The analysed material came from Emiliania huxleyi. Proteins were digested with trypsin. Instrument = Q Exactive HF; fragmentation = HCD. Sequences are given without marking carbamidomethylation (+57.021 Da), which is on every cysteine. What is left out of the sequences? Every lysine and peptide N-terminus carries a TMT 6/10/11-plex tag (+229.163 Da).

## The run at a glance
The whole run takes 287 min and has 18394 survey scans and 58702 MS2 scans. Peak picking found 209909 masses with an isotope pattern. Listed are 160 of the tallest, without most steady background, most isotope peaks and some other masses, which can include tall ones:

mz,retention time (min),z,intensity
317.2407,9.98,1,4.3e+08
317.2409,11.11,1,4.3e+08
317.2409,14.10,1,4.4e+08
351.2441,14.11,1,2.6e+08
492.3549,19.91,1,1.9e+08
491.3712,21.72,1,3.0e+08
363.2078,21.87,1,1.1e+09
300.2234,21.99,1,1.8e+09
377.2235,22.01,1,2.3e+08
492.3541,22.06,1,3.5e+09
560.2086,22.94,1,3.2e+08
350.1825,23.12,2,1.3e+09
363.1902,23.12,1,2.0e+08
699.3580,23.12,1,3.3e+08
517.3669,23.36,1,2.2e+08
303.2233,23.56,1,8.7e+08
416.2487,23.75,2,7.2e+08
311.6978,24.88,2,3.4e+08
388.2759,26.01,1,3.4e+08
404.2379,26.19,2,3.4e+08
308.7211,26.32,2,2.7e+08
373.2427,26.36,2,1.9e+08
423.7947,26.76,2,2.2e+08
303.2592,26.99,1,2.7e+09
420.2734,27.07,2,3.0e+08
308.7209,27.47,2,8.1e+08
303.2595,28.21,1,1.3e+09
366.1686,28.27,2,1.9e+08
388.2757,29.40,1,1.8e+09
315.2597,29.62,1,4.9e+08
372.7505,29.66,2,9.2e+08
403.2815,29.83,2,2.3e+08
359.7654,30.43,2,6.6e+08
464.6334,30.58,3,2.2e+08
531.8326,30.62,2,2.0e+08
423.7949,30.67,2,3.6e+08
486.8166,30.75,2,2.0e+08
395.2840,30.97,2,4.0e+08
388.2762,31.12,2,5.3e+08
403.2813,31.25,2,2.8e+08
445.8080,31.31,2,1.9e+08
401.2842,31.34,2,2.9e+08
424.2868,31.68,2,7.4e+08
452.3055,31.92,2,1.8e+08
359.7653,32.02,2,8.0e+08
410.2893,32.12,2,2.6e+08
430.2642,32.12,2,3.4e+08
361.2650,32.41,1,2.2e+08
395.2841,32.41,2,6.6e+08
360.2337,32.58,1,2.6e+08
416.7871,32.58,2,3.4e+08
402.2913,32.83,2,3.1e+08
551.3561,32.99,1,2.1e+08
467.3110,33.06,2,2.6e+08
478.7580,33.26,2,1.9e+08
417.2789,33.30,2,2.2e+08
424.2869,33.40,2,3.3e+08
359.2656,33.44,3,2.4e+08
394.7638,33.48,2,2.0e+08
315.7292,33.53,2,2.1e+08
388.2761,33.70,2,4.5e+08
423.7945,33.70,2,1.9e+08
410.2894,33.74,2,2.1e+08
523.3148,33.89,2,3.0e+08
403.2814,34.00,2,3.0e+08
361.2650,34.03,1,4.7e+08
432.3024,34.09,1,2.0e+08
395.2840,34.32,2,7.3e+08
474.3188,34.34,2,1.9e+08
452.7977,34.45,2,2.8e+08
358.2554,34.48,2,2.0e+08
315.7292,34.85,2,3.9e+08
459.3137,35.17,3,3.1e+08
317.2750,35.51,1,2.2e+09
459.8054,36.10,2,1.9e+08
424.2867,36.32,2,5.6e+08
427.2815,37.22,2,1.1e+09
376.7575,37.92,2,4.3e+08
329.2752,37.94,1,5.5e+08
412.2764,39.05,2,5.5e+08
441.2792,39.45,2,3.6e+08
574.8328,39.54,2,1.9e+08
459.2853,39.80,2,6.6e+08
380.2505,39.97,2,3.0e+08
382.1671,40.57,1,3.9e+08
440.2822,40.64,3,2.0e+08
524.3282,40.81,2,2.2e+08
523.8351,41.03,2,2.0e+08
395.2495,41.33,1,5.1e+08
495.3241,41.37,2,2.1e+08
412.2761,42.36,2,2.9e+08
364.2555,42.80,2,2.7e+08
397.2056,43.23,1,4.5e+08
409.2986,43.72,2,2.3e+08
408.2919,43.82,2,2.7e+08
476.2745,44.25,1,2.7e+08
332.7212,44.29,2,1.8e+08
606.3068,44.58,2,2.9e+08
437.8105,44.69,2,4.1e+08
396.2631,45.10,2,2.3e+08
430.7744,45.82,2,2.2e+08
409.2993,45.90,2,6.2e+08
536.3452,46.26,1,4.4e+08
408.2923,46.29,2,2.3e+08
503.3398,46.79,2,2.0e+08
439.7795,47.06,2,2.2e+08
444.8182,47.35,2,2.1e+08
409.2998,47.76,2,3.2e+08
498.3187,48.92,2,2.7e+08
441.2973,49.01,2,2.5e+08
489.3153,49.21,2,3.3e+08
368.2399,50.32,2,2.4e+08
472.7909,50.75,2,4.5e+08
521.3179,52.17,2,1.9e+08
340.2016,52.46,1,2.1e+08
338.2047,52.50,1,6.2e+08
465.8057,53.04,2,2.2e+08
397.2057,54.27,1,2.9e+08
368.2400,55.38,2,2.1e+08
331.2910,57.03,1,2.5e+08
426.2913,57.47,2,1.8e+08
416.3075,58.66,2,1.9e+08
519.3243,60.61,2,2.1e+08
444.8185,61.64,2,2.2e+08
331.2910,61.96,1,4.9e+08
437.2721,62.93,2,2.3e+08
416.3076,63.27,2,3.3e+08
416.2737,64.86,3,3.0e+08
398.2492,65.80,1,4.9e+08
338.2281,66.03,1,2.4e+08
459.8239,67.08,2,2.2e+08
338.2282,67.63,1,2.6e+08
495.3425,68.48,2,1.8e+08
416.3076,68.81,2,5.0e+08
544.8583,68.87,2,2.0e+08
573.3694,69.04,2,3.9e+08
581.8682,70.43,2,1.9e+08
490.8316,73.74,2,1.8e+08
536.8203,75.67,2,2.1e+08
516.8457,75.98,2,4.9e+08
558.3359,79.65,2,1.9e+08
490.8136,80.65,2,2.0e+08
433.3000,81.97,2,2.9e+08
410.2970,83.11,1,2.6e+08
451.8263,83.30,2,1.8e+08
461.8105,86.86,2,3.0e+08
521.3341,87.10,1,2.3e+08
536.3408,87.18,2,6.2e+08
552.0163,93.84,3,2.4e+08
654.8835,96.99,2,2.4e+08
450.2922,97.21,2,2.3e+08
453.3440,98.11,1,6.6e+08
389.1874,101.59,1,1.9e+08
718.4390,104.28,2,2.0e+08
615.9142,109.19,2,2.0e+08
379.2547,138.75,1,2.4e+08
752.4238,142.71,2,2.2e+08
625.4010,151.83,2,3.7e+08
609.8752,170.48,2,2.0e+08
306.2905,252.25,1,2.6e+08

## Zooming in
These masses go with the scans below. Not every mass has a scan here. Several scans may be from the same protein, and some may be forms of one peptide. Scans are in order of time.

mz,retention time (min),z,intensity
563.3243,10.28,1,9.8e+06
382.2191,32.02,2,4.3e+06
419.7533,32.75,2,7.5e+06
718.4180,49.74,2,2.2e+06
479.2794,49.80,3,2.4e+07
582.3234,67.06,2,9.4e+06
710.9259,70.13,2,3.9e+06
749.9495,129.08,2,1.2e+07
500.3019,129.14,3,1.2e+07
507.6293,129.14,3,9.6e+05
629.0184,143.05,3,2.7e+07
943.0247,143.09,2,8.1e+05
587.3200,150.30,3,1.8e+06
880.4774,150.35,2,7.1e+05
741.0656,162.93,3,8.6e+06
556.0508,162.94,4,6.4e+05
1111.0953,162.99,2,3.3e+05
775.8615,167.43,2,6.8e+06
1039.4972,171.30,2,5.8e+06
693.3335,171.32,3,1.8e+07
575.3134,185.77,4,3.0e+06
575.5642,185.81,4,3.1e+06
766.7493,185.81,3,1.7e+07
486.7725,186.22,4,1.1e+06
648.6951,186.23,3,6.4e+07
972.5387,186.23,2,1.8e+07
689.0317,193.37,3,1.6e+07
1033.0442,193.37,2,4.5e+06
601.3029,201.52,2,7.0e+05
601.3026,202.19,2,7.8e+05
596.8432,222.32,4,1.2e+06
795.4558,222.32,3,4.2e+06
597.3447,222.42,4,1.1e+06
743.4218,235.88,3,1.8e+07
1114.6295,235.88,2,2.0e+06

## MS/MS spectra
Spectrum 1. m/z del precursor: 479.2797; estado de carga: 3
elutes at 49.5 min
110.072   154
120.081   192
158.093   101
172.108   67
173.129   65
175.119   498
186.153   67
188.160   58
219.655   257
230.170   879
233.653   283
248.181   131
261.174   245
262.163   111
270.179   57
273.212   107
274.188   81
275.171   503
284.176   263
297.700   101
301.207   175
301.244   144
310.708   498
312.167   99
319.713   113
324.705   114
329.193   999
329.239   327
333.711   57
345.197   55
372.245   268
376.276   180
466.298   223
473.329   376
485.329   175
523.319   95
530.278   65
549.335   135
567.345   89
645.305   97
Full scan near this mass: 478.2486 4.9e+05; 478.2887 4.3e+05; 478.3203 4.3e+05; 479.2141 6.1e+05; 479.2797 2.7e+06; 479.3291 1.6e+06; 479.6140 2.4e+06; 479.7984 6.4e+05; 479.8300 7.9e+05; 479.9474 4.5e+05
Best candidate: VHTVVLNDPGR [99%]
Protein: Photosystem II CP47 reaction center protein (psbB, Q4G3C5)
Peaks accounted for: imm. H at 110.072, y1-NH3 at 158.093, y1 at 175.119, cleaved tag at 230.170, b2++ at 233.653, b3-H2O++ at 275.171, b3++ at 284.176, a1 at 301.244, y3-NH3 at 312.167, b4-H2O++ at 324.705, y3 at 329.193, b1 at 329.239, b4++ at 333.711, b2 at 466.298, b3-H2O at 549.335, b3 at 567.345

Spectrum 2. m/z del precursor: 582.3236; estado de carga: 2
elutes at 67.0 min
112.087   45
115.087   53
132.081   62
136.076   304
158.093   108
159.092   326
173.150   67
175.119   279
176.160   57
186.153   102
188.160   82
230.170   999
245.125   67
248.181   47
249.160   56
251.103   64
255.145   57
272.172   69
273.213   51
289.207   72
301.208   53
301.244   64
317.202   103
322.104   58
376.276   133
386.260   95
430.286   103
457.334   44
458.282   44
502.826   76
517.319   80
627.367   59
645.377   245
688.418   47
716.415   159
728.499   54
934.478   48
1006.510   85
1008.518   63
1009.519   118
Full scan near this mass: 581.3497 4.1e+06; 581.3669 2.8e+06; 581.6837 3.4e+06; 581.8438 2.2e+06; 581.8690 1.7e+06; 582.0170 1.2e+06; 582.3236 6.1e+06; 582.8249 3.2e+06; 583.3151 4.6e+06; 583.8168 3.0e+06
Best candidate: SLSQAWSR [99%]
Protein: Photosystem II CP47 reaction center protein (psbB, Q4G3C5)
Peaks accounted for: imm. R-NH3 at 112.087, y1-NH3 at 158.093, imm. W at 159.092, y1 at 175.119, cleaved tag at 230.170, y2-NH3 at 245.125, a1 at 289.207, b1 at 317.202, b2 at 430.286, b3 at 517.319, b4-H2O at 627.367, b4 at 645.377, a5 at 688.418, b5 at 716.415

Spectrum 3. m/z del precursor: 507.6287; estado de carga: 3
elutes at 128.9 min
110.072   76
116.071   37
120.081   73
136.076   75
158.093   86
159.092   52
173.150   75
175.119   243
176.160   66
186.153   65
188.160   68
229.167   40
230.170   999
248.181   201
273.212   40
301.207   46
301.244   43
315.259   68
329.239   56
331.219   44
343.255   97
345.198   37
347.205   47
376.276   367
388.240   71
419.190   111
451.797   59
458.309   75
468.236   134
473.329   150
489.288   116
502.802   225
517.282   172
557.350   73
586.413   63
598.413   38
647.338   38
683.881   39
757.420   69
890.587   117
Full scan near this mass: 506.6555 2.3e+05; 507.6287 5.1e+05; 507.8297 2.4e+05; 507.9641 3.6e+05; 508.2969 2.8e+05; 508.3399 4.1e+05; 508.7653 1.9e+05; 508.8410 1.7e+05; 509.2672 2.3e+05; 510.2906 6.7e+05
Best candidate: TGEPALDLPK and a sodium ion in place of a proton (+21.982 Da), position not fixed by the fragments [90%]
Protein: Photosystem II CP47 reaction center protein (psbB, Q4G3C5)
Peaks accounted for: cleaved tag at 230.170, b1 at 331.219, y1 at 376.276, b2 at 388.240, int PALD[+21.9819] at 419.190, y2 at 473.329, a3 at 489.288, y7++ at 502.802, b3 at 517.282, y3 at 586.413

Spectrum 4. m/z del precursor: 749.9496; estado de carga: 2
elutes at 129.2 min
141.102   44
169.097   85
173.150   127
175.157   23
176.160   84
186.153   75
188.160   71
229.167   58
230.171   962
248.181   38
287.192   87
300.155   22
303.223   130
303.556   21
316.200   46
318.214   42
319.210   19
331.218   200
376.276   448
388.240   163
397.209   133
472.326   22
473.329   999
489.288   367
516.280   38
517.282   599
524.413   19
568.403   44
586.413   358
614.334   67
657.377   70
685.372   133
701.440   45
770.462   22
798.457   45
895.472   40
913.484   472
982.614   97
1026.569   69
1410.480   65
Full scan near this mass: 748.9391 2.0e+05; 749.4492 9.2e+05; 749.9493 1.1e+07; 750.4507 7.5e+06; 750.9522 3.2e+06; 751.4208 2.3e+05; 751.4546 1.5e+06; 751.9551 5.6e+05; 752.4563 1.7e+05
Against scan 3, the neutral mass is about 21.98 Da lighter. The peaks in common include that scan's b1, b2, b3, y1, y2 and y3.
Best candidate: TGEPALDLPK [99%]
Protein: Photosystem II CP47 reaction center protein (psbB, Q4G3C5)
Peaks accounted for: int PA-CO at 141.102, int PA at 169.097, cleaved tag at 230.171, int ALD at 300.155, a1 at 303.223, b1 at 331.218, y1 at 376.276, b2 at 388.240, int PALD at 397.209, y2 at 473.329, a3 at 489.288, b3 at 517.282, y3-H2O at 568.403, y3 at 586.413, b4 at 614.334, a5 at 657.377, b5 at 685.372, y4 at 701.440, a6 at 770.462, b6 at 798.457, b7-H2O at 895.472, b7 at 913.484, y7 at 982.614, b8 at 1026.569

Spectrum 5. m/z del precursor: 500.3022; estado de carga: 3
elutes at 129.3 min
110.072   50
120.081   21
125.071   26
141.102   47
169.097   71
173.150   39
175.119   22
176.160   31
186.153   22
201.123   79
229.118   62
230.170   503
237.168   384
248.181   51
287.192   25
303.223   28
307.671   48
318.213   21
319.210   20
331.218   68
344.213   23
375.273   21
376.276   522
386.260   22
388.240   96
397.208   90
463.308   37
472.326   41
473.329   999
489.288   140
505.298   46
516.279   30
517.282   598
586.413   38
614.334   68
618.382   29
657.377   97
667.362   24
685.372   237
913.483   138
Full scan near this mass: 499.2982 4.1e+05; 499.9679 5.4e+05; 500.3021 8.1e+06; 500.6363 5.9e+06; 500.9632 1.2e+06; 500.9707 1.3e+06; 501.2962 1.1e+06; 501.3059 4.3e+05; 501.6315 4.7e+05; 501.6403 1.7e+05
Same neutral mass as scan 4, in a different charge state and at about the same time. Recurring here: that scan's b2, b3, b4, b5, b7, y1, y2 and y3.
Best candidate: TGEPALDLPK [99%]
Protein: Photosystem II CP47 reaction center protein (psbB, Q4G3C5)
Peaks accounted for: int PA-CO at 141.102, int PA at 169.097, int LD-CO at 201.123, int LD at 229.118, cleaved tag at 230.170, y2++ at 237.168, a1 at 303.223, b1 at 331.218, y1 at 376.276, b2 at 388.240, int PALD at 397.208, y2 at 473.329, a3 at 489.288, b3 at 517.282, y3 at 586.413, b4 at 614.334, a5 at 657.377, b5-H2O at 667.362, b5 at 685.372, b7 at 913.483

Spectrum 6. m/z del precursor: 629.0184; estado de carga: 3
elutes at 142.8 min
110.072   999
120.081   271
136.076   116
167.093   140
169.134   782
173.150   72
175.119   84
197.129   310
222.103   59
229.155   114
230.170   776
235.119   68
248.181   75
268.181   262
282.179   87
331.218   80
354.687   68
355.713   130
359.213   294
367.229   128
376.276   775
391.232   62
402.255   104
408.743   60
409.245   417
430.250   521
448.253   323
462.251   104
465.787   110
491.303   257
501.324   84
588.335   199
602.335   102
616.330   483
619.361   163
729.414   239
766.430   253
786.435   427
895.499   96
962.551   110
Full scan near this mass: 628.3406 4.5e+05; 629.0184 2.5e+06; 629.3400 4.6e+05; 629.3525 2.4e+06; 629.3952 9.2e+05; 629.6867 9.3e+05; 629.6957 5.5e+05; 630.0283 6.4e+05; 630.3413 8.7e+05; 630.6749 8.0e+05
Best candidate: EAWLGHPVFQDK [99%]
Protein: Photosystem II CP47 reaction center protein (psbB, Q4G3C5)
Peaks accounted for: imm. H at 110.072, imm. F at 120.081, int PV-CO at 169.134, int PV at 197.129, cleaved tag at 230.170, int HP at 235.119, a1 at 331.218, b1 at 359.213, y1 at 376.276, a2 at 402.255, b2 at 430.250, b6++ at 462.251, y2 at 491.303, a3 at 588.335, y3-NH3 at 602.335, b3 at 616.330, y3 at 619.361, b4 at 729.414, y4 at 766.430, b5 at 786.435, y6 at 962.551

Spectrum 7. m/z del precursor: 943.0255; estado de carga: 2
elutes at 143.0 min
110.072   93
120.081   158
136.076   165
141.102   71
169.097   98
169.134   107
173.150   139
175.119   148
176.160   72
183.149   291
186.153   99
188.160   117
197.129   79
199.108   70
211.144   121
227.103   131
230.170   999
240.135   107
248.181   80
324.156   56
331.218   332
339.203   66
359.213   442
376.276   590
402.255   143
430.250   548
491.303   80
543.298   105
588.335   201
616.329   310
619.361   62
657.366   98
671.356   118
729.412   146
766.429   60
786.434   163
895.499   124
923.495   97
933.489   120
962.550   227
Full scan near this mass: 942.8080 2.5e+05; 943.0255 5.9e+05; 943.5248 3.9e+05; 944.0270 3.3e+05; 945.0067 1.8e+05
Same neutral mass as scan 6, in a different charge state and at about the same time. The peaks in common include scan 6's b3, b4, b5, y1, y2, y3, y4 and y6.
Best candidate: EAWLGHPVFQDK [99%]
Protein: Photosystem II CP47 reaction center protein (psbB, Q4G3C5)
Peaks accounted for: imm. H at 110.072, imm. F at 120.081, int PV-CO at 169.134, int PV at 197.129, cleaved tag at 230.170, a1 at 331.218, b1 at 359.213, y1 at 376.276, a2 at 402.255, b2 at 430.250, y2 at 491.303, a3 at 588.335, b3 at 616.329, y3 at 619.361, b4 at 729.412, y4 at 766.429, b5 at 786.434, a6 at 895.499, b6 at 923.495, y6 at 962.550

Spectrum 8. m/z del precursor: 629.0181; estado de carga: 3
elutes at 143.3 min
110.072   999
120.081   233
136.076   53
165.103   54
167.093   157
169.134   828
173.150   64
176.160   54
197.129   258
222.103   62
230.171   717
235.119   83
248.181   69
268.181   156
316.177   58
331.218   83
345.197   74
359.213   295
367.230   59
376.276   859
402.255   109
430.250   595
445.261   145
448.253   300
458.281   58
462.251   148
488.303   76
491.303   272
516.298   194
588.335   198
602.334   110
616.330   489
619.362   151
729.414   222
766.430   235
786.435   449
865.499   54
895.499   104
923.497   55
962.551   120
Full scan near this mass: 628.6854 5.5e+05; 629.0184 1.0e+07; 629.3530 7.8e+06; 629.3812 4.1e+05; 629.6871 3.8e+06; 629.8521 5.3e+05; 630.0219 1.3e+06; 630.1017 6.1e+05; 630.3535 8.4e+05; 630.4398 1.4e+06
Same precursor as scan 6. Shared peaks include that scan's b4, b5, b6++, y1, y2, y3, y4 and y6.
Best candidate: EAWLGHPVFQDK [99%]
Protein: Photosystem II CP47 reaction center protein (psbB, Q4G3C5)
Peaks accounted for: imm. H at 110.072, imm. F at 120.081, int PV-CO at 169.134, int PV at 197.129, cleaved tag at 230.171, int HP at 235.119, a1 at 331.218, b1 at 359.213, y1 at 376.276, a2 at 402.255, b2 at 430.250, b6++ at 462.251, y2 at 491.303, a3 at 588.335, y3-NH3 at 602.334, b3 at 616.330, y3 at 619.362, b4 at 729.414, y4 at 766.430, b5 at 786.435, y5 at 865.499, a6 at 895.499, b6 at 923.497, y6 at 962.551

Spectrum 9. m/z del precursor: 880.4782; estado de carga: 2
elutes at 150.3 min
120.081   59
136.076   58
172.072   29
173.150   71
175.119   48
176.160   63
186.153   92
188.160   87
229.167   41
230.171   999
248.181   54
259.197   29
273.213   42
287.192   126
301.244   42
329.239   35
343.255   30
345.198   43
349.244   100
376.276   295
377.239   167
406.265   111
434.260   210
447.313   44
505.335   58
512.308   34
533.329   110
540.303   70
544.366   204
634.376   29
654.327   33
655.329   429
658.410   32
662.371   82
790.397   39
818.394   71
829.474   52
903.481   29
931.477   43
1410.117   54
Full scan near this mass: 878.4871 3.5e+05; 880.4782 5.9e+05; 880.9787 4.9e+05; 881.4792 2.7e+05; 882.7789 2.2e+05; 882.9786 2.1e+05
Best candidate: FYDYIGNNPAK [99%]
Protein: Photosystem II CP47 reaction center protein (psbB, Q4G3C5)
Peaks accounted for: imm. F at 120.081, imm. Y at 136.076, cleaved tag at 230.171, a1 at 349.244, y1 at 376.276, b1 at 377.239, y2 at 447.313, a2 at 512.308, b2 at 540.303, y3 at 544.366, b3 at 655.329, y4 at 658.410, a4 at 790.397, b4 at 818.394, y6 at 829.474, a5 at 903.481, b5 at 931.477

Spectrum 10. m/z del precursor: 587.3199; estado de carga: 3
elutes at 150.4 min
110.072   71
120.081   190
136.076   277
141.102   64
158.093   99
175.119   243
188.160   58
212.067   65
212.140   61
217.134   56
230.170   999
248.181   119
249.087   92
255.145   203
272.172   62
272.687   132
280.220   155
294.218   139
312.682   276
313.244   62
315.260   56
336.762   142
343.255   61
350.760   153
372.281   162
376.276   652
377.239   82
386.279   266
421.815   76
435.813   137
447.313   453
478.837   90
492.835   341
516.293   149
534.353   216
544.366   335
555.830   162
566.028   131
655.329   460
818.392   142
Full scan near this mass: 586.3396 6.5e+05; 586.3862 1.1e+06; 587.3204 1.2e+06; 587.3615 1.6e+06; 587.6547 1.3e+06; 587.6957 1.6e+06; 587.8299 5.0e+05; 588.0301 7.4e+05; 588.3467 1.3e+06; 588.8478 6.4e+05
The same neutral mass as scan 9, at another charge and at about the same time. The peaks in common include scan 9's b1, b3, b4, y1, y2 and y3.
Best candidate: FYDYIGNNPAK [99%]
Protein: Photosystem II CP47 reaction center protein (psbB, Q4G3C5)
Peaks accounted for: imm. F at 120.081, imm. Y at 136.076, cleaved tag at 230.170, y3++ at 272.687, y1 at 376.276, b1 at 377.239, y2 at 447.313, y3 at 544.366, b3 at 655.329, b4 at 818.392

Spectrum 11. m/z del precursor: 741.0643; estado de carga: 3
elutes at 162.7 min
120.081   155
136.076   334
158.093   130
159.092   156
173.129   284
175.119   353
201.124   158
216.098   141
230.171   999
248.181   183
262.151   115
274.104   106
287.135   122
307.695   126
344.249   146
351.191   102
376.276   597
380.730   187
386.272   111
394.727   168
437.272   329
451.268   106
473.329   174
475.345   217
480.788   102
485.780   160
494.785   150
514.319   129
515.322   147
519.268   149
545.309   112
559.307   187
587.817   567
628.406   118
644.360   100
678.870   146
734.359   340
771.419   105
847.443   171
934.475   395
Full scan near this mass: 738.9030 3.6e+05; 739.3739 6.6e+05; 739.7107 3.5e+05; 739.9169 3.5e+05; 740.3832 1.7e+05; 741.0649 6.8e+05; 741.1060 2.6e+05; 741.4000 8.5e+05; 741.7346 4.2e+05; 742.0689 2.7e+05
Best candidate: RVESSLSEGLSLSQAWSR [99%]
Protein: Photosystem II CP47 reaction center protein (psbB, Q4G3C5)
Peaks accounted for: y1-NH3 at 158.093, imm. W at 159.092, int SL-CO at 173.129, y1 at 175.119, int SL at 201.124, int SQ at 216.098, cleaved tag at 230.171, y2 at 262.151, int SEG at 274.104, int SQA at 287.135, b3++ at 307.695, b1 at 386.272, b5++ at 394.727, b6++ at 451.268, b7-H2O++ at 485.780, b7++ at 494.785, y4 at 519.268, b8++ at 559.307, b9++ at 587.817, b10++ at 644.360, b11-H2O++ at 678.870, y6 at 734.359, b5-NH3 at 771.419, y7 at 847.443, y8 at 934.475

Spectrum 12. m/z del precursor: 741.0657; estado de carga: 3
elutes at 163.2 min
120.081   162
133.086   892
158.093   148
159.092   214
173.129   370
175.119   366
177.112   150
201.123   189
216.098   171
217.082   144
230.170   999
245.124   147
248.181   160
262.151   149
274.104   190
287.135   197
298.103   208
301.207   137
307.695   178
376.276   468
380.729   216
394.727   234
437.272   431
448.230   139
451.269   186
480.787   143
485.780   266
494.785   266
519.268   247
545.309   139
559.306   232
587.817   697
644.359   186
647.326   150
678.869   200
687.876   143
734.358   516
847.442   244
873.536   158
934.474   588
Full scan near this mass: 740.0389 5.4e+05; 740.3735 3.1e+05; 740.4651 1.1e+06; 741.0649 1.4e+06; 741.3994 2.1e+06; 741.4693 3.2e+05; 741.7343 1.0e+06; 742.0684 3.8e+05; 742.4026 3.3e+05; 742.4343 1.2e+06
The same precursor as scan 11. The peaks in common include scan 11's b9++, b10++, y1, y2, y4, y6, y7 and y8.
Best candidate: RVESSLSEGLSLSQAWSR [99%]
Protein: Photosystem II CP47 reaction center protein (psbB, Q4G3C5)
Peaks accounted for: y1-NH3 at 158.093, imm. W at 159.092, int SL-CO at 173.129, y1 at 175.119, int SL at 201.123, int SQ at 216.098, int ES at 217.082, cleaved tag at 230.170, y2-NH3 at 245.124, y2 at 262.151, int SEG at 274.104, int SQA at 287.135, b3++ at 307.695, b5++ at 394.727, y3 at 448.230, b6++ at 451.269, b7-H2O++ at 485.780, b7++ at 494.785, y4 at 519.268, b8++ at 559.306, b9++ at 587.817, b10++ at 644.359, y5 at 647.326, b11-H2O++ at 678.869, b11++ at 687.876, y6 at 734.358, y7 at 847.442, y8 at 934.474

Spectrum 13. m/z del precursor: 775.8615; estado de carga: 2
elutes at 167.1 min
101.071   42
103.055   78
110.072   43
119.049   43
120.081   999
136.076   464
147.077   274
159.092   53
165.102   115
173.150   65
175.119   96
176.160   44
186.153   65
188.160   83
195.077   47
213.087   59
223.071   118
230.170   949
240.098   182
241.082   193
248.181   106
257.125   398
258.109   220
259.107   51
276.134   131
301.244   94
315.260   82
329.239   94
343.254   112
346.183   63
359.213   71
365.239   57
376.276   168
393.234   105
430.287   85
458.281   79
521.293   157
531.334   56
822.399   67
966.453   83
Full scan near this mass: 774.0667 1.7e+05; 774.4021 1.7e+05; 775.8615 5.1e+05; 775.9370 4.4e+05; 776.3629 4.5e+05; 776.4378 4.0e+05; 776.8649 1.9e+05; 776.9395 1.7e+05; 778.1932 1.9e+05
Best candidate: YQWDSGYFQQ [99%]
Protein: Photosystem II CP47 reaction center protein (psbB, Q4G3C5)
Peaks accounted for: imm. Q at 101.071, imm. F at 120.081, imm. Y at 136.076, y1 at 147.077, imm. W at 159.092, cleaved tag at 230.170, y2-H2O at 257.125, y2-NH3 at 258.109, a1 at 365.239, b1 at 393.234, b2 at 521.293, b4 at 822.399, b6 at 966.453

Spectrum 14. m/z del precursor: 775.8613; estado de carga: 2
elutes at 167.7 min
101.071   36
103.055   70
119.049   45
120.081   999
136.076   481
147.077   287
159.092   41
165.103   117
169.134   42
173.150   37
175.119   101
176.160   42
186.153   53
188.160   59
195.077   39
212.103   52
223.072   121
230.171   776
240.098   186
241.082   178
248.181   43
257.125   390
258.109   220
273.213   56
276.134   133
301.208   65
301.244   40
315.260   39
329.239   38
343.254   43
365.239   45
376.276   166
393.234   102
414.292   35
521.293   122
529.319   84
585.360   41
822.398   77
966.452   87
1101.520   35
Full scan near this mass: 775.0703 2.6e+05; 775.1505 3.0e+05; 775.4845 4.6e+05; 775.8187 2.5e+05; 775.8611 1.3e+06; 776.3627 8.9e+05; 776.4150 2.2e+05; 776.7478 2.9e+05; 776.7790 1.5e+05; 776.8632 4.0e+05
Same precursor as scan 13. Recurring here: that scan's b1, b2, b4, b6 and y1.
Best candidate: YQWDSGYFQQ [99%]
Protein: Photosystem II CP47 reaction center protein (psbB, Q4G3C5)
Peaks accounted for: imm. Q at 101.071, imm. F at 120.081, imm. Y at 136.076, y1 at 147.077, imm. W at 159.092, cleaved tag at 230.171, y2-H2O at 257.125, y2-NH3 at 258.109, int FQ at 276.134, a1 at 365.239, b1 at 393.234, b2 at 521.293, b4 at 822.398, b6 at 966.452

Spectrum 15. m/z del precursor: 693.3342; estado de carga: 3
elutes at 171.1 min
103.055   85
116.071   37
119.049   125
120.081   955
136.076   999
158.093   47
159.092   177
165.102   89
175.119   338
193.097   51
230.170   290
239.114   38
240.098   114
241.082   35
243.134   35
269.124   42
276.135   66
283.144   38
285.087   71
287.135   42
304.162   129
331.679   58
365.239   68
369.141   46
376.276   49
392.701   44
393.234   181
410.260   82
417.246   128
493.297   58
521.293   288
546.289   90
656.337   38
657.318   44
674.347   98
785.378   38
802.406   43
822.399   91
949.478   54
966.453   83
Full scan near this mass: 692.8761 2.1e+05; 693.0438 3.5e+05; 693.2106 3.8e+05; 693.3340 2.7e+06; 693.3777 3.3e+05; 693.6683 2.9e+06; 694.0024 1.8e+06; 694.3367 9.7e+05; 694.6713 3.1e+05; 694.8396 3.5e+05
Relative to scan 13, this peptide measures about 527.27 Da heavier. The peaks in common include that scan's b1, b2, b4 and b6. Shifted by that mass: scan 13's y1 to 674.347 (y5 here).
Best candidate: YQWDSGYFQQEIER [99%]
Protein: Photosystem II CP47 reaction center protein (psbB, Q4G3C5)
Peaks accounted for: imm. F at 120.081, imm. Y at 136.076, y1-NH3 at 158.093, imm. W at 159.092, y1 at 175.119, cleaved tag at 230.170, int EI at 243.134, int FQ at 276.135, y2-NH3 at 287.135, y2 at 304.162, a1 at 365.239, y6-H2O++ at 392.701, b1 at 393.234, y3 at 417.246, a2 at 493.297, b2 at 521.293, y4 at 546.289, y5-H2O at 656.337, y5-NH3 at 657.318, y5 at 674.347, y6-NH3 at 785.378, y6 at 802.406, b4 at 822.399, y7 at 949.478, b6 at 966.453

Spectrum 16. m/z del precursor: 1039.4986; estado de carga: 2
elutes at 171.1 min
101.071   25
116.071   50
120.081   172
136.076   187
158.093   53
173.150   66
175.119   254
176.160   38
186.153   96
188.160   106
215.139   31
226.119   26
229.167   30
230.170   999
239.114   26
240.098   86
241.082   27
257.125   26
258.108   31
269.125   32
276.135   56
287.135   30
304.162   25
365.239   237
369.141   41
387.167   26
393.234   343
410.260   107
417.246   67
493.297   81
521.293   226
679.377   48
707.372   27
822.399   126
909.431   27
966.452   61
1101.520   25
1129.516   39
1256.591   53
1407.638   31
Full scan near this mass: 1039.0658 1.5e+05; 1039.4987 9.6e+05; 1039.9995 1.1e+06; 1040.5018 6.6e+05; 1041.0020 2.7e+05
Same neutral mass as scan 15, in a different charge state and at about the same time. Shared peaks include scan 15's b1, b2, b4, b6, y1, y2 and y3.
Best candidate: YQWDSGYFQQEIER [99%]
Protein: Photosystem II CP47 reaction center protein (psbB, Q4G3C5)
Peaks accounted for: imm. Q at 101.071, imm. F at 120.081, imm. Y at 136.076, y1-NH3 at 158.093, y1 at 175.119, cleaved tag at 230.170, int QE-H2O at 240.098, int QQ at 257.125, int QE at 258.108, int FQ at 276.135, y2-NH3 at 287.135, y2 at 304.162, a1 at 365.239, b1 at 393.234, y3 at 417.246, a2 at 493.297, b2 at 521.293, a3 at 679.377, b3 at 707.372, b4 at 822.399, b5 at 909.431, b6 at 966.452, a7 at 1101.520, b7 at 1129.516, y10 at 1256.591

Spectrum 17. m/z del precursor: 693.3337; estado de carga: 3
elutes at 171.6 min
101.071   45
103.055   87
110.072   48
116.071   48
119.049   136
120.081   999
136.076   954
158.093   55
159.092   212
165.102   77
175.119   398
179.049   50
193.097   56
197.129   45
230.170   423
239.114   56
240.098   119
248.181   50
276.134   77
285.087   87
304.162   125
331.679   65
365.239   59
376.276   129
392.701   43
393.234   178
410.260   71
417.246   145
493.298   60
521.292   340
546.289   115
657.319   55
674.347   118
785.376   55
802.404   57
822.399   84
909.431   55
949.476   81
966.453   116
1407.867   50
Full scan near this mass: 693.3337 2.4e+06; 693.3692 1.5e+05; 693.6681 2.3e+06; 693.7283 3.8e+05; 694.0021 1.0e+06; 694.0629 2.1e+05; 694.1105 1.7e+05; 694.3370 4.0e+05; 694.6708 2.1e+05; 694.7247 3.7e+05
Same precursor as scan 15. Shared peaks include that scan's b6, y1, y2, y3, y4, y5, y6 and y7.
Best candidate: YQWDSGYFQQEIER [99%]
Protein: Photosystem II CP47 reaction center protein (psbB, Q4G3C5)
Peaks accounted for: imm. Q at 101.071, imm. F at 120.081, imm. Y at 136.076, y1-NH3 at 158.093, imm. W at 159.092, y1 at 175.119, cleaved tag at 230.170, int FQ at 276.134, y2 at 304.162, a1 at 365.239, y6-H2O++ at 392.701, b1 at 393.234, y3 at 417.246, a2 at 493.298, b2 at 521.292, y4 at 546.289, y5-NH3 at 657.319, y5 at 674.347, y6-NH3 at 785.376, y6 at 802.404, b4 at 822.399, b5 at 909.431, y7 at 949.476, b6 at 966.453

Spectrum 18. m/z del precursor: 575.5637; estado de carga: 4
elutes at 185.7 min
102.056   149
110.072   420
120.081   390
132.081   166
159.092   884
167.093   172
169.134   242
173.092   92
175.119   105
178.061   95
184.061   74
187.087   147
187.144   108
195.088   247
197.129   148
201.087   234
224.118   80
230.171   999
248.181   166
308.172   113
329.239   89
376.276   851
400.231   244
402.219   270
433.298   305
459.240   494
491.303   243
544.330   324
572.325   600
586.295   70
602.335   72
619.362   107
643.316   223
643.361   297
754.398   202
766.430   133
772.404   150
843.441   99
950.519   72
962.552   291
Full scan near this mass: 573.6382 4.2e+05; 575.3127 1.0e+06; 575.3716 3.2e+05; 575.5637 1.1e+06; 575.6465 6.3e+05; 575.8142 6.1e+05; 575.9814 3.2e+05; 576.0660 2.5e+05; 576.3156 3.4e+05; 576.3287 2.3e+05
Best candidate: GDGIAEAWLGHPVFQDK at M+1 [99%]
Protein: Photosystem II CP47 reaction center protein (psbB, Q4G3C5)
Peaks accounted for: imm. E at 102.056, imm. H at 110.072, imm. F at 120.081, imm. W at 159.092, int GH-CO at 167.093, int PV-CO at 169.134, int AE-CO at 173.092, int GH at 195.088, int PV at 197.129, int AE at 201.087, cleaved tag at 230.171, int LGH at 308.172, y1 at 376.276, b2 at 402.219, b3 at 459.240, y2 at 491.303, a4 at 544.330, b4 at 572.325, y3-NH3 at 602.335, y3 at 619.362, b5 at 643.361, b6-H2O at 754.398, y4 at 766.430, b6 at 772.404, b7 at 843.441, y6 at 962.552

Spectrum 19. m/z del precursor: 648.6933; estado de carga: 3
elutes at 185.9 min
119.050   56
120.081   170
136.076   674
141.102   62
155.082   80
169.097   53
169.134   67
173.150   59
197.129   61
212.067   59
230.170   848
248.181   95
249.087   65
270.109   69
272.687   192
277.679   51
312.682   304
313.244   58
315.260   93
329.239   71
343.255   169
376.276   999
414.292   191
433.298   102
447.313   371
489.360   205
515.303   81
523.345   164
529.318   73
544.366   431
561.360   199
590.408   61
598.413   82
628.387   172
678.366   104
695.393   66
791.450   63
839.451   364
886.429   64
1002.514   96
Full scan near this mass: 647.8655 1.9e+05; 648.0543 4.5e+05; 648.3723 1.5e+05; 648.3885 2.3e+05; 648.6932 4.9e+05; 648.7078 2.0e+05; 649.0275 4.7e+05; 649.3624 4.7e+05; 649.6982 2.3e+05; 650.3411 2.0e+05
Compared with scan 9, the neutral mass is about 184.12 Da heavier. The peaks in common include scan 9's y1, y2 and y3. Moved by the same mass: that scan's b1 to 561.360 (b3 here), b3 to 839.451 (b5 here), b4 to 1002.514 (b6 here).
Best candidate: LAFYDYIGNNPAK [99%]
Protein: Photosystem II CP47 reaction center protein (psbB, Q4G3C5)
Peaks accounted for: imm. F at 120.081, imm. Y at 136.076, int PA-CO at 141.102, int PA at 169.097, cleaved tag at 230.170, y3++ at 272.687, a1 at 315.260, b1 at 343.255, y1 at 376.276, b2 at 414.292, y2 at 447.313, y3 at 544.366, b3 at 561.360, b5 at 839.451, b6 at 1002.514

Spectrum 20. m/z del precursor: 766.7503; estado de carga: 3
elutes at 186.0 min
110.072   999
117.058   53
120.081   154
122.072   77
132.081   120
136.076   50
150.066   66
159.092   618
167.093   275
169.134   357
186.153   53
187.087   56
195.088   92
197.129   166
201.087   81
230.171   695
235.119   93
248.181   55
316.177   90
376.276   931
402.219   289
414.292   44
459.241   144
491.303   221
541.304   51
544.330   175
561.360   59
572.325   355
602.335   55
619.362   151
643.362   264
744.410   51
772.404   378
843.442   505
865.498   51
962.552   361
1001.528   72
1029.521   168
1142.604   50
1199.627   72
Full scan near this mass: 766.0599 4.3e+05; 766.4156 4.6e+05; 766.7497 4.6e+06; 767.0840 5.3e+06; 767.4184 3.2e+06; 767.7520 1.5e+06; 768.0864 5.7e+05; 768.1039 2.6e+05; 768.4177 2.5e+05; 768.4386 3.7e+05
Against scan 7, this peptide measures about 413.19 Da heavier. Shared peaks include that scan's y1, y2, y3 and y6. Moved by the same mass: scan 7's b1 to 772.404 (b6 here), b2 to 843.442 (b7 here), b3 to 1029.521 (b8 here), b4 to 1142.604 (b9 here), b5 to 1199.627 (b10 here).
Best candidate: GDGIAEAWLGHPVFQDK [99%]
Protein: Photosystem II CP47 reaction center protein (psbB, Q4G3C5)
Peaks accounted for: imm. H at 110.072, imm. F at 120.081, imm. W at 159.092, int GH-CO at 167.093, int PV-CO at 169.134, int GH at 195.088, int PV at 197.129, int AE at 201.087, cleaved tag at 230.171, int HP at 235.119, y1 at 376.276, b2 at 402.219, b3 at 459.241, y2 at 491.303, y7-H2O++ at 541.304, a4 at 544.330, b4 at 572.325, y3-NH3 at 602.335, y3 at 619.362, b5 at 643.362, a6 at 744.410, b6 at 772.404, b7 at 843.442, y5 at 865.498, y6 at 962.552, a8 at 1001.528, b8 at 1029.521, b9 at 1142.604, b10 at 1199.627

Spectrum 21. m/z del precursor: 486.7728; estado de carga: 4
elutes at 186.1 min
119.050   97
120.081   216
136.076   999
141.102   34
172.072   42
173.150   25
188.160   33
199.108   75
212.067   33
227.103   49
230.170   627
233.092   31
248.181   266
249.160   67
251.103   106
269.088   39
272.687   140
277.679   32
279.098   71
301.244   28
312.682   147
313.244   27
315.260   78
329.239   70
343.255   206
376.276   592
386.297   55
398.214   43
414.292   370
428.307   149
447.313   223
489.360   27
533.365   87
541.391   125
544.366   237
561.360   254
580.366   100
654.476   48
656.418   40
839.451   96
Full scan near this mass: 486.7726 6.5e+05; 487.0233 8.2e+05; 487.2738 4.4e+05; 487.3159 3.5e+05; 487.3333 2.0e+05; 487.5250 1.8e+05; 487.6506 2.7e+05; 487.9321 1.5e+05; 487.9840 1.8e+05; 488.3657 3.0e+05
The same neutral mass as scan 19, in a different charge state and at about the same time. The peaks in common include scan 19's b1, b2, b3, b5, y1, y2, y3 and y3++.
Best candidate: LAFYDYIGNNPAK [99%]
Protein: Photosystem II CP47 reaction center protein (psbB, Q4G3C5)
Peaks accounted for: imm. F at 120.081, imm. Y at 136.076, int GN at 172.072, cleaved tag at 230.170, int YD-CO at 251.103, y3++ at 272.687, int YD at 279.098, a1 at 315.260, b1 at 343.255, y1 at 376.276, a2 at 386.297, b2 at 414.292, y2 at 447.313, a3 at 533.365, y3 at 544.366, b3 at 561.360, b5 at 839.451

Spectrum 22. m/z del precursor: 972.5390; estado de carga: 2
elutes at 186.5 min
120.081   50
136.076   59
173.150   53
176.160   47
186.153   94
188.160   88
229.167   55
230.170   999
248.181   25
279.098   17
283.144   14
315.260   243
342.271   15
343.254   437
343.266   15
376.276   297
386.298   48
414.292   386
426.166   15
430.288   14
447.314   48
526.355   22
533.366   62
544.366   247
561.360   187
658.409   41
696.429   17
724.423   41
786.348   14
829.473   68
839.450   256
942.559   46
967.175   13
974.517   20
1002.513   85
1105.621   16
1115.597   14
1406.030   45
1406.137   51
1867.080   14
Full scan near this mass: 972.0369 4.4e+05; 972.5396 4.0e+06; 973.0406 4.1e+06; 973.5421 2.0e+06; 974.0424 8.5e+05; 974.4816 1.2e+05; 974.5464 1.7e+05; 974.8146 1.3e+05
Same neutral mass as scan 21, at another charge and at about the same time. Shared peaks include that scan's b1, b2, b3, b5, y1, y2 and y3.
Best candidate: LAFYDYIGNNPAK [99%]
Protein: Photosystem II CP47 reaction center protein (psbB, Q4G3C5)
Peaks accounted for: imm. F at 120.081, imm. Y at 136.076, cleaved tag at 230.170, int YD at 279.098, a1 at 315.260, b1 at 343.254, y1 at 376.276, a2 at 386.298, b2 at 414.292, int FYD at 426.166, y2-NH3 at 430.288, y2 at 447.314, y3-H2O at 526.355, a3 at 533.366, y3 at 544.366, b3 at 561.360, y4 at 658.409, a4 at 696.429, b4 at 724.423, y6 at 829.473, b5 at 839.450, y7 at 942.559, a6 at 974.517, b6 at 1002.513, y8 at 1105.621, b7 at 1115.597

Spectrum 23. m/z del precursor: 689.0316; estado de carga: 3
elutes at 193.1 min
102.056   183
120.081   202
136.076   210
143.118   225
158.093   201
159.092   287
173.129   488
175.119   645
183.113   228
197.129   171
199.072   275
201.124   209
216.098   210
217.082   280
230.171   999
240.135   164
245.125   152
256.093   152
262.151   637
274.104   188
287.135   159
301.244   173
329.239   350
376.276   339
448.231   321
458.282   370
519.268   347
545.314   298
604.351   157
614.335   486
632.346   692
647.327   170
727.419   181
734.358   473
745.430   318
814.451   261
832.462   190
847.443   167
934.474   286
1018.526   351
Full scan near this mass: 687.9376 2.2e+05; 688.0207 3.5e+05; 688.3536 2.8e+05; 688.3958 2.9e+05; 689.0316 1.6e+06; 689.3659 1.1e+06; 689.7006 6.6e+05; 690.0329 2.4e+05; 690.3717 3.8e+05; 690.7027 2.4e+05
Relative to scan 11, this peptide measures about 156.10 Da lighter. The peaks in common include that scan's y1, y2, y4, y6, y7 and y8.
Best candidate: VESSLSEGLSLSQAWSR [99%]
Protein: Photosystem II CP47 reaction center protein (psbB, Q4G3C5)
Peaks accounted for: imm. E at 102.056, y1-NH3 at 158.093, imm. W at 159.092, int SL-CO at 173.129, y1 at 175.119, int SL-H2O at 183.113, int ES-H2O at 199.072, int SL at 201.124, int SQ at 216.098, int ES at 217.082, cleaved tag at 230.171, y2-NH3 at 245.125, int SEG-H2O at 256.093, y2 at 262.151, int SEG at 274.104, int SQA at 287.135, a1 at 301.244, b1 at 329.239, y3 at 448.231, b2 at 458.282, y4 at 519.268, b3 at 545.314, a4 at 604.351, b4-H2O at 614.335, b4 at 632.346, y5 at 647.327, b5-H2O at 727.419, y6 at 734.358, b5 at 745.430, b6-H2O at 814.451, b6 at 832.462, y7 at 847.443, y8 at 934.474, b8 at 1018.526

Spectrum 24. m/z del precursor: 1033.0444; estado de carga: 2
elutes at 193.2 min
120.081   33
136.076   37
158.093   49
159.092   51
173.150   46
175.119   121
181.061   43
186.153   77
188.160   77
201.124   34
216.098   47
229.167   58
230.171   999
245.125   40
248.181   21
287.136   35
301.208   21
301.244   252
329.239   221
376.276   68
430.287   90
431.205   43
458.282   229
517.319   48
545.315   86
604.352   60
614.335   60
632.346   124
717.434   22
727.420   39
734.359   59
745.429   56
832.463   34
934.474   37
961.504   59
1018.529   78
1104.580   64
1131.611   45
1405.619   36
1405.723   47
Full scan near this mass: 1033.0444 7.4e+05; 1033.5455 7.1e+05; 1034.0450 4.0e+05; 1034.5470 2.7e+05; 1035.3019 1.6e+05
The same neutral mass as scan 23, at another charge and at about the same time. Recurring here: scan 23's b3, b4, b5, b6, b8, y1, y6 and y8.
Best candidate: VESSLSEGLSLSQAWSR [99%]
Protein: Photosystem II CP47 reaction center protein (psbB, Q4G3C5)
Peaks accounted for: y1-NH3 at 158.093, imm. W at 159.092, y1 at 175.119, int SL at 201.124, int SQ at 216.098, cleaved tag at 230.171, y2-NH3 at 245.125, int SQA at 287.136, a1 at 301.244, b1 at 329.239, a2 at 430.287, y3-NH3 at 431.205, b2 at 458.282, a3 at 517.319, b3 at 545.315, a4 at 604.352, b4-H2O at 614.335, b4 at 632.346, a5 at 717.434, b5-H2O at 727.420, y6 at 734.359, b5 at 745.429, b6 at 832.463, y8 at 934.474, b7 at 961.504, b8 at 1018.529, y10 at 1104.580, b9 at 1131.611

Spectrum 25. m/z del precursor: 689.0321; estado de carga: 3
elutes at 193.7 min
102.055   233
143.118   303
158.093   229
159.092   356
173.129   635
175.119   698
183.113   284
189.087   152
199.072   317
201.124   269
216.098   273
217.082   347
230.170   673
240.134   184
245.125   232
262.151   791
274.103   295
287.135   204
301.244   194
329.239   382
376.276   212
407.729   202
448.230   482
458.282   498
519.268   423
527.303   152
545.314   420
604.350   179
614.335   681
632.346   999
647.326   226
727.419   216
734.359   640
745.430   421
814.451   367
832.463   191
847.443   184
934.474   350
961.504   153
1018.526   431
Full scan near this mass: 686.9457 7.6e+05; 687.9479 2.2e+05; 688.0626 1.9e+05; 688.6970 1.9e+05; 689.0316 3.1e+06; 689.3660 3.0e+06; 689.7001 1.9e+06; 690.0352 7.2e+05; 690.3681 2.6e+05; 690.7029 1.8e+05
The same neutral mass as scan 24, at another charge. Recurring here: that scan's b4, b5, b6, b7, b8, y1, y6 and y8.
Best candidate: VESSLSEGLSLSQAWSR [99%]
Protein: Photosystem II CP47 reaction center protein (psbB, Q4G3C5)
Peaks accounted for: imm. E at 102.055, y1-NH3 at 158.093, imm. W at 159.092, int SL-CO at 173.129, y1 at 175.119, int SL-H2O at 183.113, int ES-CO at 189.087, int ES-H2O at 199.072, int SL at 201.124, int SQ at 216.098, int ES at 217.082, cleaved tag at 230.170, y2-NH3 at 245.125, y2 at 262.151, int SEG at 274.103, int SQA at 287.135, a1 at 301.244, b1 at 329.239, y3 at 448.230, b2 at 458.282, y4 at 519.268, b3-H2O at 527.303, b3 at 545.314, a4 at 604.350, b4-H2O at 614.335, b4 at 632.346, y5 at 647.326, b5-H2O at 727.419, y6 at 734.359, b5 at 745.430, b6-H2O at 814.451, b6 at 832.463, y7 at 847.443, y8 at 934.474, b7 at 961.504, b8 at 1018.526

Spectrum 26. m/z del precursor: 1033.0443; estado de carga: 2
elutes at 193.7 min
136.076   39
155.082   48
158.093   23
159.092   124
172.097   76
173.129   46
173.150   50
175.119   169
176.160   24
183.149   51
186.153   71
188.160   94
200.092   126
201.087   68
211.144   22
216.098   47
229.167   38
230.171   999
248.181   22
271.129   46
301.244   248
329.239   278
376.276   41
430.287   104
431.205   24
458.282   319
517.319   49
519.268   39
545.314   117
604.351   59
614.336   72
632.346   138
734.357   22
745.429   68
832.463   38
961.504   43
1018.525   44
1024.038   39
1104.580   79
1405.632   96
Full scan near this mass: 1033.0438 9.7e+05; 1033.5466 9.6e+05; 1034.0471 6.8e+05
Same precursor as scan 24. Shared peaks include that scan's b4, b5, b6, b7, b8, y1, y6 and y10.
Best candidate: VESSLSEGLSLSQAWSR [99%]
Protein: Photosystem II CP47 reaction center protein (psbB, Q4G3C5)
Peaks accounted for: y1-NH3 at 158.093, imm. W at 159.092, y1 at 175.119, int SQ at 216.098, cleaved tag at 230.171, a1 at 301.244, b1 at 329.239, a2 at 430.287, y3-NH3 at 431.205, b2 at 458.282, a3 at 517.319, y4 at 519.268, b3 at 545.314, a4 at 604.351, b4-H2O at 614.336, b4 at 632.346, y6 at 734.357, b5 at 745.429, b6 at 832.463, b7 at 961.504, b8 at 1018.525, parent-H2O++ at 1024.038, y10 at 1104.580

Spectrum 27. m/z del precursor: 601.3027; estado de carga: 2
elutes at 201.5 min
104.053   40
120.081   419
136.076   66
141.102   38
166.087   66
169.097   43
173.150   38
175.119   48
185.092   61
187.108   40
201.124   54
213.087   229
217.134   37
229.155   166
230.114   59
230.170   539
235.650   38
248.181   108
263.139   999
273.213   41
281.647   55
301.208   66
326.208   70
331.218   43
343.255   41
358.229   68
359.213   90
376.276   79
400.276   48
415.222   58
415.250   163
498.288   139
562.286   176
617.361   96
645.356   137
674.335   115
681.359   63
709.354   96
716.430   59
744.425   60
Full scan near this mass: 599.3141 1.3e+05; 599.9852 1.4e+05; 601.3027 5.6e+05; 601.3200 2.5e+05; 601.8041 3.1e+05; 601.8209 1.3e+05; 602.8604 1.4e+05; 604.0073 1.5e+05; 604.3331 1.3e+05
Best candidate: QGM[+15.9949]FVMPF [99%]
Protein: Photosystem II CP47 reaction center protein (psbB, Q4G3C5)
Peaks accounted for: imm. M at 104.053, imm. F at 120.081, y1 at 166.087, cleaved tag at 230.170, y2 at 263.139, b1 at 358.229, b2 at 415.250, b3-CH4SO at 498.288, b3 at 562.286, b4-CH4SO at 645.356, a4 at 681.359, b4 at 709.354, b5-CH4SO at 744.425

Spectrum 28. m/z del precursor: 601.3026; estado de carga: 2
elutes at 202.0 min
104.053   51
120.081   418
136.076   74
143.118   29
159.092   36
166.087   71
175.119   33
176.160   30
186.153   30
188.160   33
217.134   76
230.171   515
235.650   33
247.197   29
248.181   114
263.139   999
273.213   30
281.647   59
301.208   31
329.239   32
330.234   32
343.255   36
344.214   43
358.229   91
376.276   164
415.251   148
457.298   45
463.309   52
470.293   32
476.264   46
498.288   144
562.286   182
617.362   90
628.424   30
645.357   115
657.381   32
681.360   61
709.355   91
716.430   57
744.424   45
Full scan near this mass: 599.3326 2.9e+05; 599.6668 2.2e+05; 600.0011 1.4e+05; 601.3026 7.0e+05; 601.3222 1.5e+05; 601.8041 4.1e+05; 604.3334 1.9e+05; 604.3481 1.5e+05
Same precursor as scan 27. The peaks in common include that scan's b1, b2, b3, b4, y1 and y2.
Best candidate: QGM[+15.9949]FVMPF [99%]
Protein: Photosystem II CP47 reaction center protein (psbB, Q4G3C5)
Peaks accounted for: imm. M at 104.053, imm. F at 120.081, y1 at 166.087, cleaved tag at 230.171, y2 at 263.139, a1 at 330.234, b1 at 358.229, b2 at 415.251, b3-CH4SO at 498.288, b3 at 562.286, b4-CH4SO at 645.357, a4 at 681.360, b4 at 709.355, b5-CH4SO at 744.424

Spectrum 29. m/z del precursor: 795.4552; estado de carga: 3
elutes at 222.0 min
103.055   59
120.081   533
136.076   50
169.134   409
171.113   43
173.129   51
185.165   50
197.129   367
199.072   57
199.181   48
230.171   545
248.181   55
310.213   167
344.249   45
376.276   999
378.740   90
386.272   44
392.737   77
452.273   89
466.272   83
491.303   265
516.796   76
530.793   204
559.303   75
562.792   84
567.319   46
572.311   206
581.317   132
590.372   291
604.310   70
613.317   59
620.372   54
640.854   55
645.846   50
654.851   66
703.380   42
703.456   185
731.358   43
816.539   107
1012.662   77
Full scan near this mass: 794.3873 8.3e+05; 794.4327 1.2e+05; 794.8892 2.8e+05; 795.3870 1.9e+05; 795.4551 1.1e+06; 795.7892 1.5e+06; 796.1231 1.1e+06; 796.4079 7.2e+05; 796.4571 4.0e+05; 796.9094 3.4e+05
Best candidate: RM[+15.9949]PAFFETFPVILVDK [99%]
Protein: Photosystem II CP47 reaction center protein (psbB, Q4G3C5)
Peaks accounted for: imm. F at 120.081, int PV-CO at 169.134, int PV at 197.129, cleaved tag at 230.171, int PVI at 310.213, y1 at 376.276, b1 at 386.272, y2 at 491.303, b7++ at 562.792, y3 at 590.372, b8-H2O++ at 604.310, b8++ at 613.317, y4 at 703.456, y5 at 816.539, y7 at 1012.662

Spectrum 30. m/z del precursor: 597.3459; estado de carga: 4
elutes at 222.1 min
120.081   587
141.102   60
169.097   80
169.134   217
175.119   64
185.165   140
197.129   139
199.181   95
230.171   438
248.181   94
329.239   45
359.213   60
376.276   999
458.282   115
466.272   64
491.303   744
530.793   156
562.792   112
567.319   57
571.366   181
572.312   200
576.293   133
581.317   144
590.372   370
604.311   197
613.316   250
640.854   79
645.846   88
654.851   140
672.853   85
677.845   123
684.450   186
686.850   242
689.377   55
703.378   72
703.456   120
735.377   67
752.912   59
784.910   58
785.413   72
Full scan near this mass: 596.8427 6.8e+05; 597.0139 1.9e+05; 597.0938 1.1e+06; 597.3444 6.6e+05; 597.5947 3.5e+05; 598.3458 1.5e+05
Best candidate: RM[+15.9949]PAFFETFPVILVDK at M+2 [95%]
Protein: Photosystem II CP47 reaction center protein (psbB, Q4G3C5)
Peaks accounted for: imm. F at 120.081, int PA-CO at 141.102, int PA at 169.097, int PV-CO at 169.134, int PV at 197.129, cleaved tag at 230.171, y1 at 376.276, y2 at 491.303, b7++ at 562.792, y8-H2O++ at 571.366, y3 at 590.372, b8-H2O++ at 604.311, b8++ at 613.316, b9-H2O++ at 677.845, b9++ at 686.850, y4 at 703.456, b10++ at 735.377, b11++ at 784.910, b11++ iso1 at 785.413

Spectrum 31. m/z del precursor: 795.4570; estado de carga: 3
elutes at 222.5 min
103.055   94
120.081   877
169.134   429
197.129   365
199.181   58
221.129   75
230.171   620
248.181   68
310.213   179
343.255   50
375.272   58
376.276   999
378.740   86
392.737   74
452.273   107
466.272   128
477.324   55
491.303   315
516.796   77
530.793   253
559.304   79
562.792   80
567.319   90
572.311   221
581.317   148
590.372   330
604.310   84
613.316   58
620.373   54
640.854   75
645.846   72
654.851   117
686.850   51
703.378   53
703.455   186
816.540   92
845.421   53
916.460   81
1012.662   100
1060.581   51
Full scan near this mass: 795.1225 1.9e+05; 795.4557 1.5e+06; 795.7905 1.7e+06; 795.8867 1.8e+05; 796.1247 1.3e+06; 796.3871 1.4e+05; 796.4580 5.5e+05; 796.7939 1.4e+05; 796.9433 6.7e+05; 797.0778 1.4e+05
Same precursor as scan 29. The peaks in common include scan 29's b7++, b8++, y1, y2, y3, y4, y5 and y7.
Best candidate: RM[+15.9949]PAFFETFPVILVDK [99%]
Protein: Photosystem II CP47 reaction center protein (psbB, Q4G3C5)
Peaks accounted for: imm. F at 120.081, int PV-CO at 169.134, int PV at 197.129, cleaved tag at 230.171, int PVI at 310.213, y1 at 376.276, y2 at 491.303, b7++ at 562.792, y3 at 590.372, b8-H2O++ at 604.310, b8++ at 613.316, b9++ at 686.850, y4 at 703.455, y5 at 816.540, y7 at 1012.662, b7-CH4SO at 1060.581

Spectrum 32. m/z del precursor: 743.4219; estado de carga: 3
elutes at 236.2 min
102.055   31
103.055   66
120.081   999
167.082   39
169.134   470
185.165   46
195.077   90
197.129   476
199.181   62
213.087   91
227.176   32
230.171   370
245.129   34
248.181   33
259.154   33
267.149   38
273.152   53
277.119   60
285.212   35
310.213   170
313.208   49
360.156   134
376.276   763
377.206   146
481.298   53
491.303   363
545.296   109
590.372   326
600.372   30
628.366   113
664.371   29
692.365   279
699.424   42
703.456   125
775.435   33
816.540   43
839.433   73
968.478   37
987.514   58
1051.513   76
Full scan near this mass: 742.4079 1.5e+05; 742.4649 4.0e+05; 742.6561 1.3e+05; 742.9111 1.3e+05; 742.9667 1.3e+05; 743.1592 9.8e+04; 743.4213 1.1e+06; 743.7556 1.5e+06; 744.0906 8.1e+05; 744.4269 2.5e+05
Relative to scan 29, this peptide measures about 156.10 Da lighter. Recurring here: scan 29's y1, y2, y3, y4 and y5.
Best candidate: M[+15.9949]PAFFETFPVILVDK [99%]
Protein: Photosystem II CP47 reaction center protein (psbB, Q4G3C5)
Peaks accounted for: imm. E at 102.055, imm. F at 120.081, int PV-CO at 169.134, int PV at 197.129, int IL-CO at 199.181, int IL at 227.176, cleaved tag at 230.171, int FP at 245.129, int FE at 277.119, int PVI at 310.213, y1 at 376.276, b1 at 377.206, b3-CH4SO at 481.298, y2 at 491.303, b3 at 545.296, y3 at 590.372, b4-CH4SO at 628.366, a4 at 664.371, b4 at 692.365, y4 at 703.456, b5-CH4SO at 775.435, y5 at 816.540, b5 at 839.433, b6 at 968.478, b7-H2O at 1051.513

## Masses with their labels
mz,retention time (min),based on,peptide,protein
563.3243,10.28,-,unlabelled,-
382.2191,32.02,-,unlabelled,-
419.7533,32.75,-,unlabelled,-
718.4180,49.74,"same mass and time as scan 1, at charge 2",VHTVVLNDPGR,psbB
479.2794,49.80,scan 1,VHTVVLNDPGR,psbB
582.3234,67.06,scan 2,SLSQAWSR,psbB
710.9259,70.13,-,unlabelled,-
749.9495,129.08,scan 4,TGEPALDLPK,psbB
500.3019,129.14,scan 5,TGEPALDLPK,psbB
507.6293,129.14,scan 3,"TGEPALDLPK, carrying a sodium ion in place of a proton (+21.982 Da) at an undetermined site",psbB
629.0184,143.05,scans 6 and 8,EAWLGHPVFQDK,psbB
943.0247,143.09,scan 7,EAWLGHPVFQDK,psbB
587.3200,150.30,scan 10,FYDYIGNNPAK,psbB
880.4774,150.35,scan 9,FYDYIGNNPAK,psbB
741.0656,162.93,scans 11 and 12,RVESSLSEGLSLSQAWSR,psbB
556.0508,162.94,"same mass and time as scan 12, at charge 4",RVESSLSEGLSLSQAWSR,psbB
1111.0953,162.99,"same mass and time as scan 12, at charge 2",RVESSLSEGLSLSQAWSR,psbB
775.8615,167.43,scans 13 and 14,YQWDSGYFQQ,psbB
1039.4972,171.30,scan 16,YQWDSGYFQQEIER,psbB
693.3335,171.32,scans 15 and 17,YQWDSGYFQQEIER,psbB
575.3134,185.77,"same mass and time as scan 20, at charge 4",GDGIAEAWLGHPVFQDK,psbB
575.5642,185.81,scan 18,GDGIAEAWLGHPVFQDK at M+1,psbB
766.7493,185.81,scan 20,GDGIAEAWLGHPVFQDK,psbB
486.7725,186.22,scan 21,LAFYDYIGNNPAK,psbB
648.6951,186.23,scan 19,LAFYDYIGNNPAK,psbB
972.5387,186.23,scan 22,LAFYDYIGNNPAK,psbB
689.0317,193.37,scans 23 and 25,VESSLSEGLSLSQAWSR,psbB
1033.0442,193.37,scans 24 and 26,VESSLSEGLSLSQAWSR,psbB
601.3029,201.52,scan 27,QGM[+15.9949]FVMPF,psbB
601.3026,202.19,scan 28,QGM[+15.9949]FVMPF,psbB
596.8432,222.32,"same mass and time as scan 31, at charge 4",RM[+15.9949]PAFFETFPVILVDK,psbB
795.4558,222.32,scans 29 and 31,RM[+15.9949]PAFFETFPVILVDK,psbB
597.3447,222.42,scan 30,RM[+15.9949]PAFFETFPVILVDK at M+2,psbB
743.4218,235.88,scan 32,M[+15.9949]PAFFETFPVILVDK,psbB
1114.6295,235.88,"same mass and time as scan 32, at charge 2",M[+15.9949]PAFFETFPVILVDK,psbB

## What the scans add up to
- Scans 1, 2, 3, 4, 5, 6, 7, 8, 9, 10, 11, 12, 13, 14, 15, 16, 17, 18, 19, 20, 21, 22, 23, 24, 25, 26, 27, 28, 29, 30, 31 and 32: 14 peptides of Photosystem II CP47 reaction center protein (psbB, Q4G3C5). These scans cover residues 8-18, 58-65, 128-137, 273-304, 309-321, 333-349 and 358-373 of its 509 residues.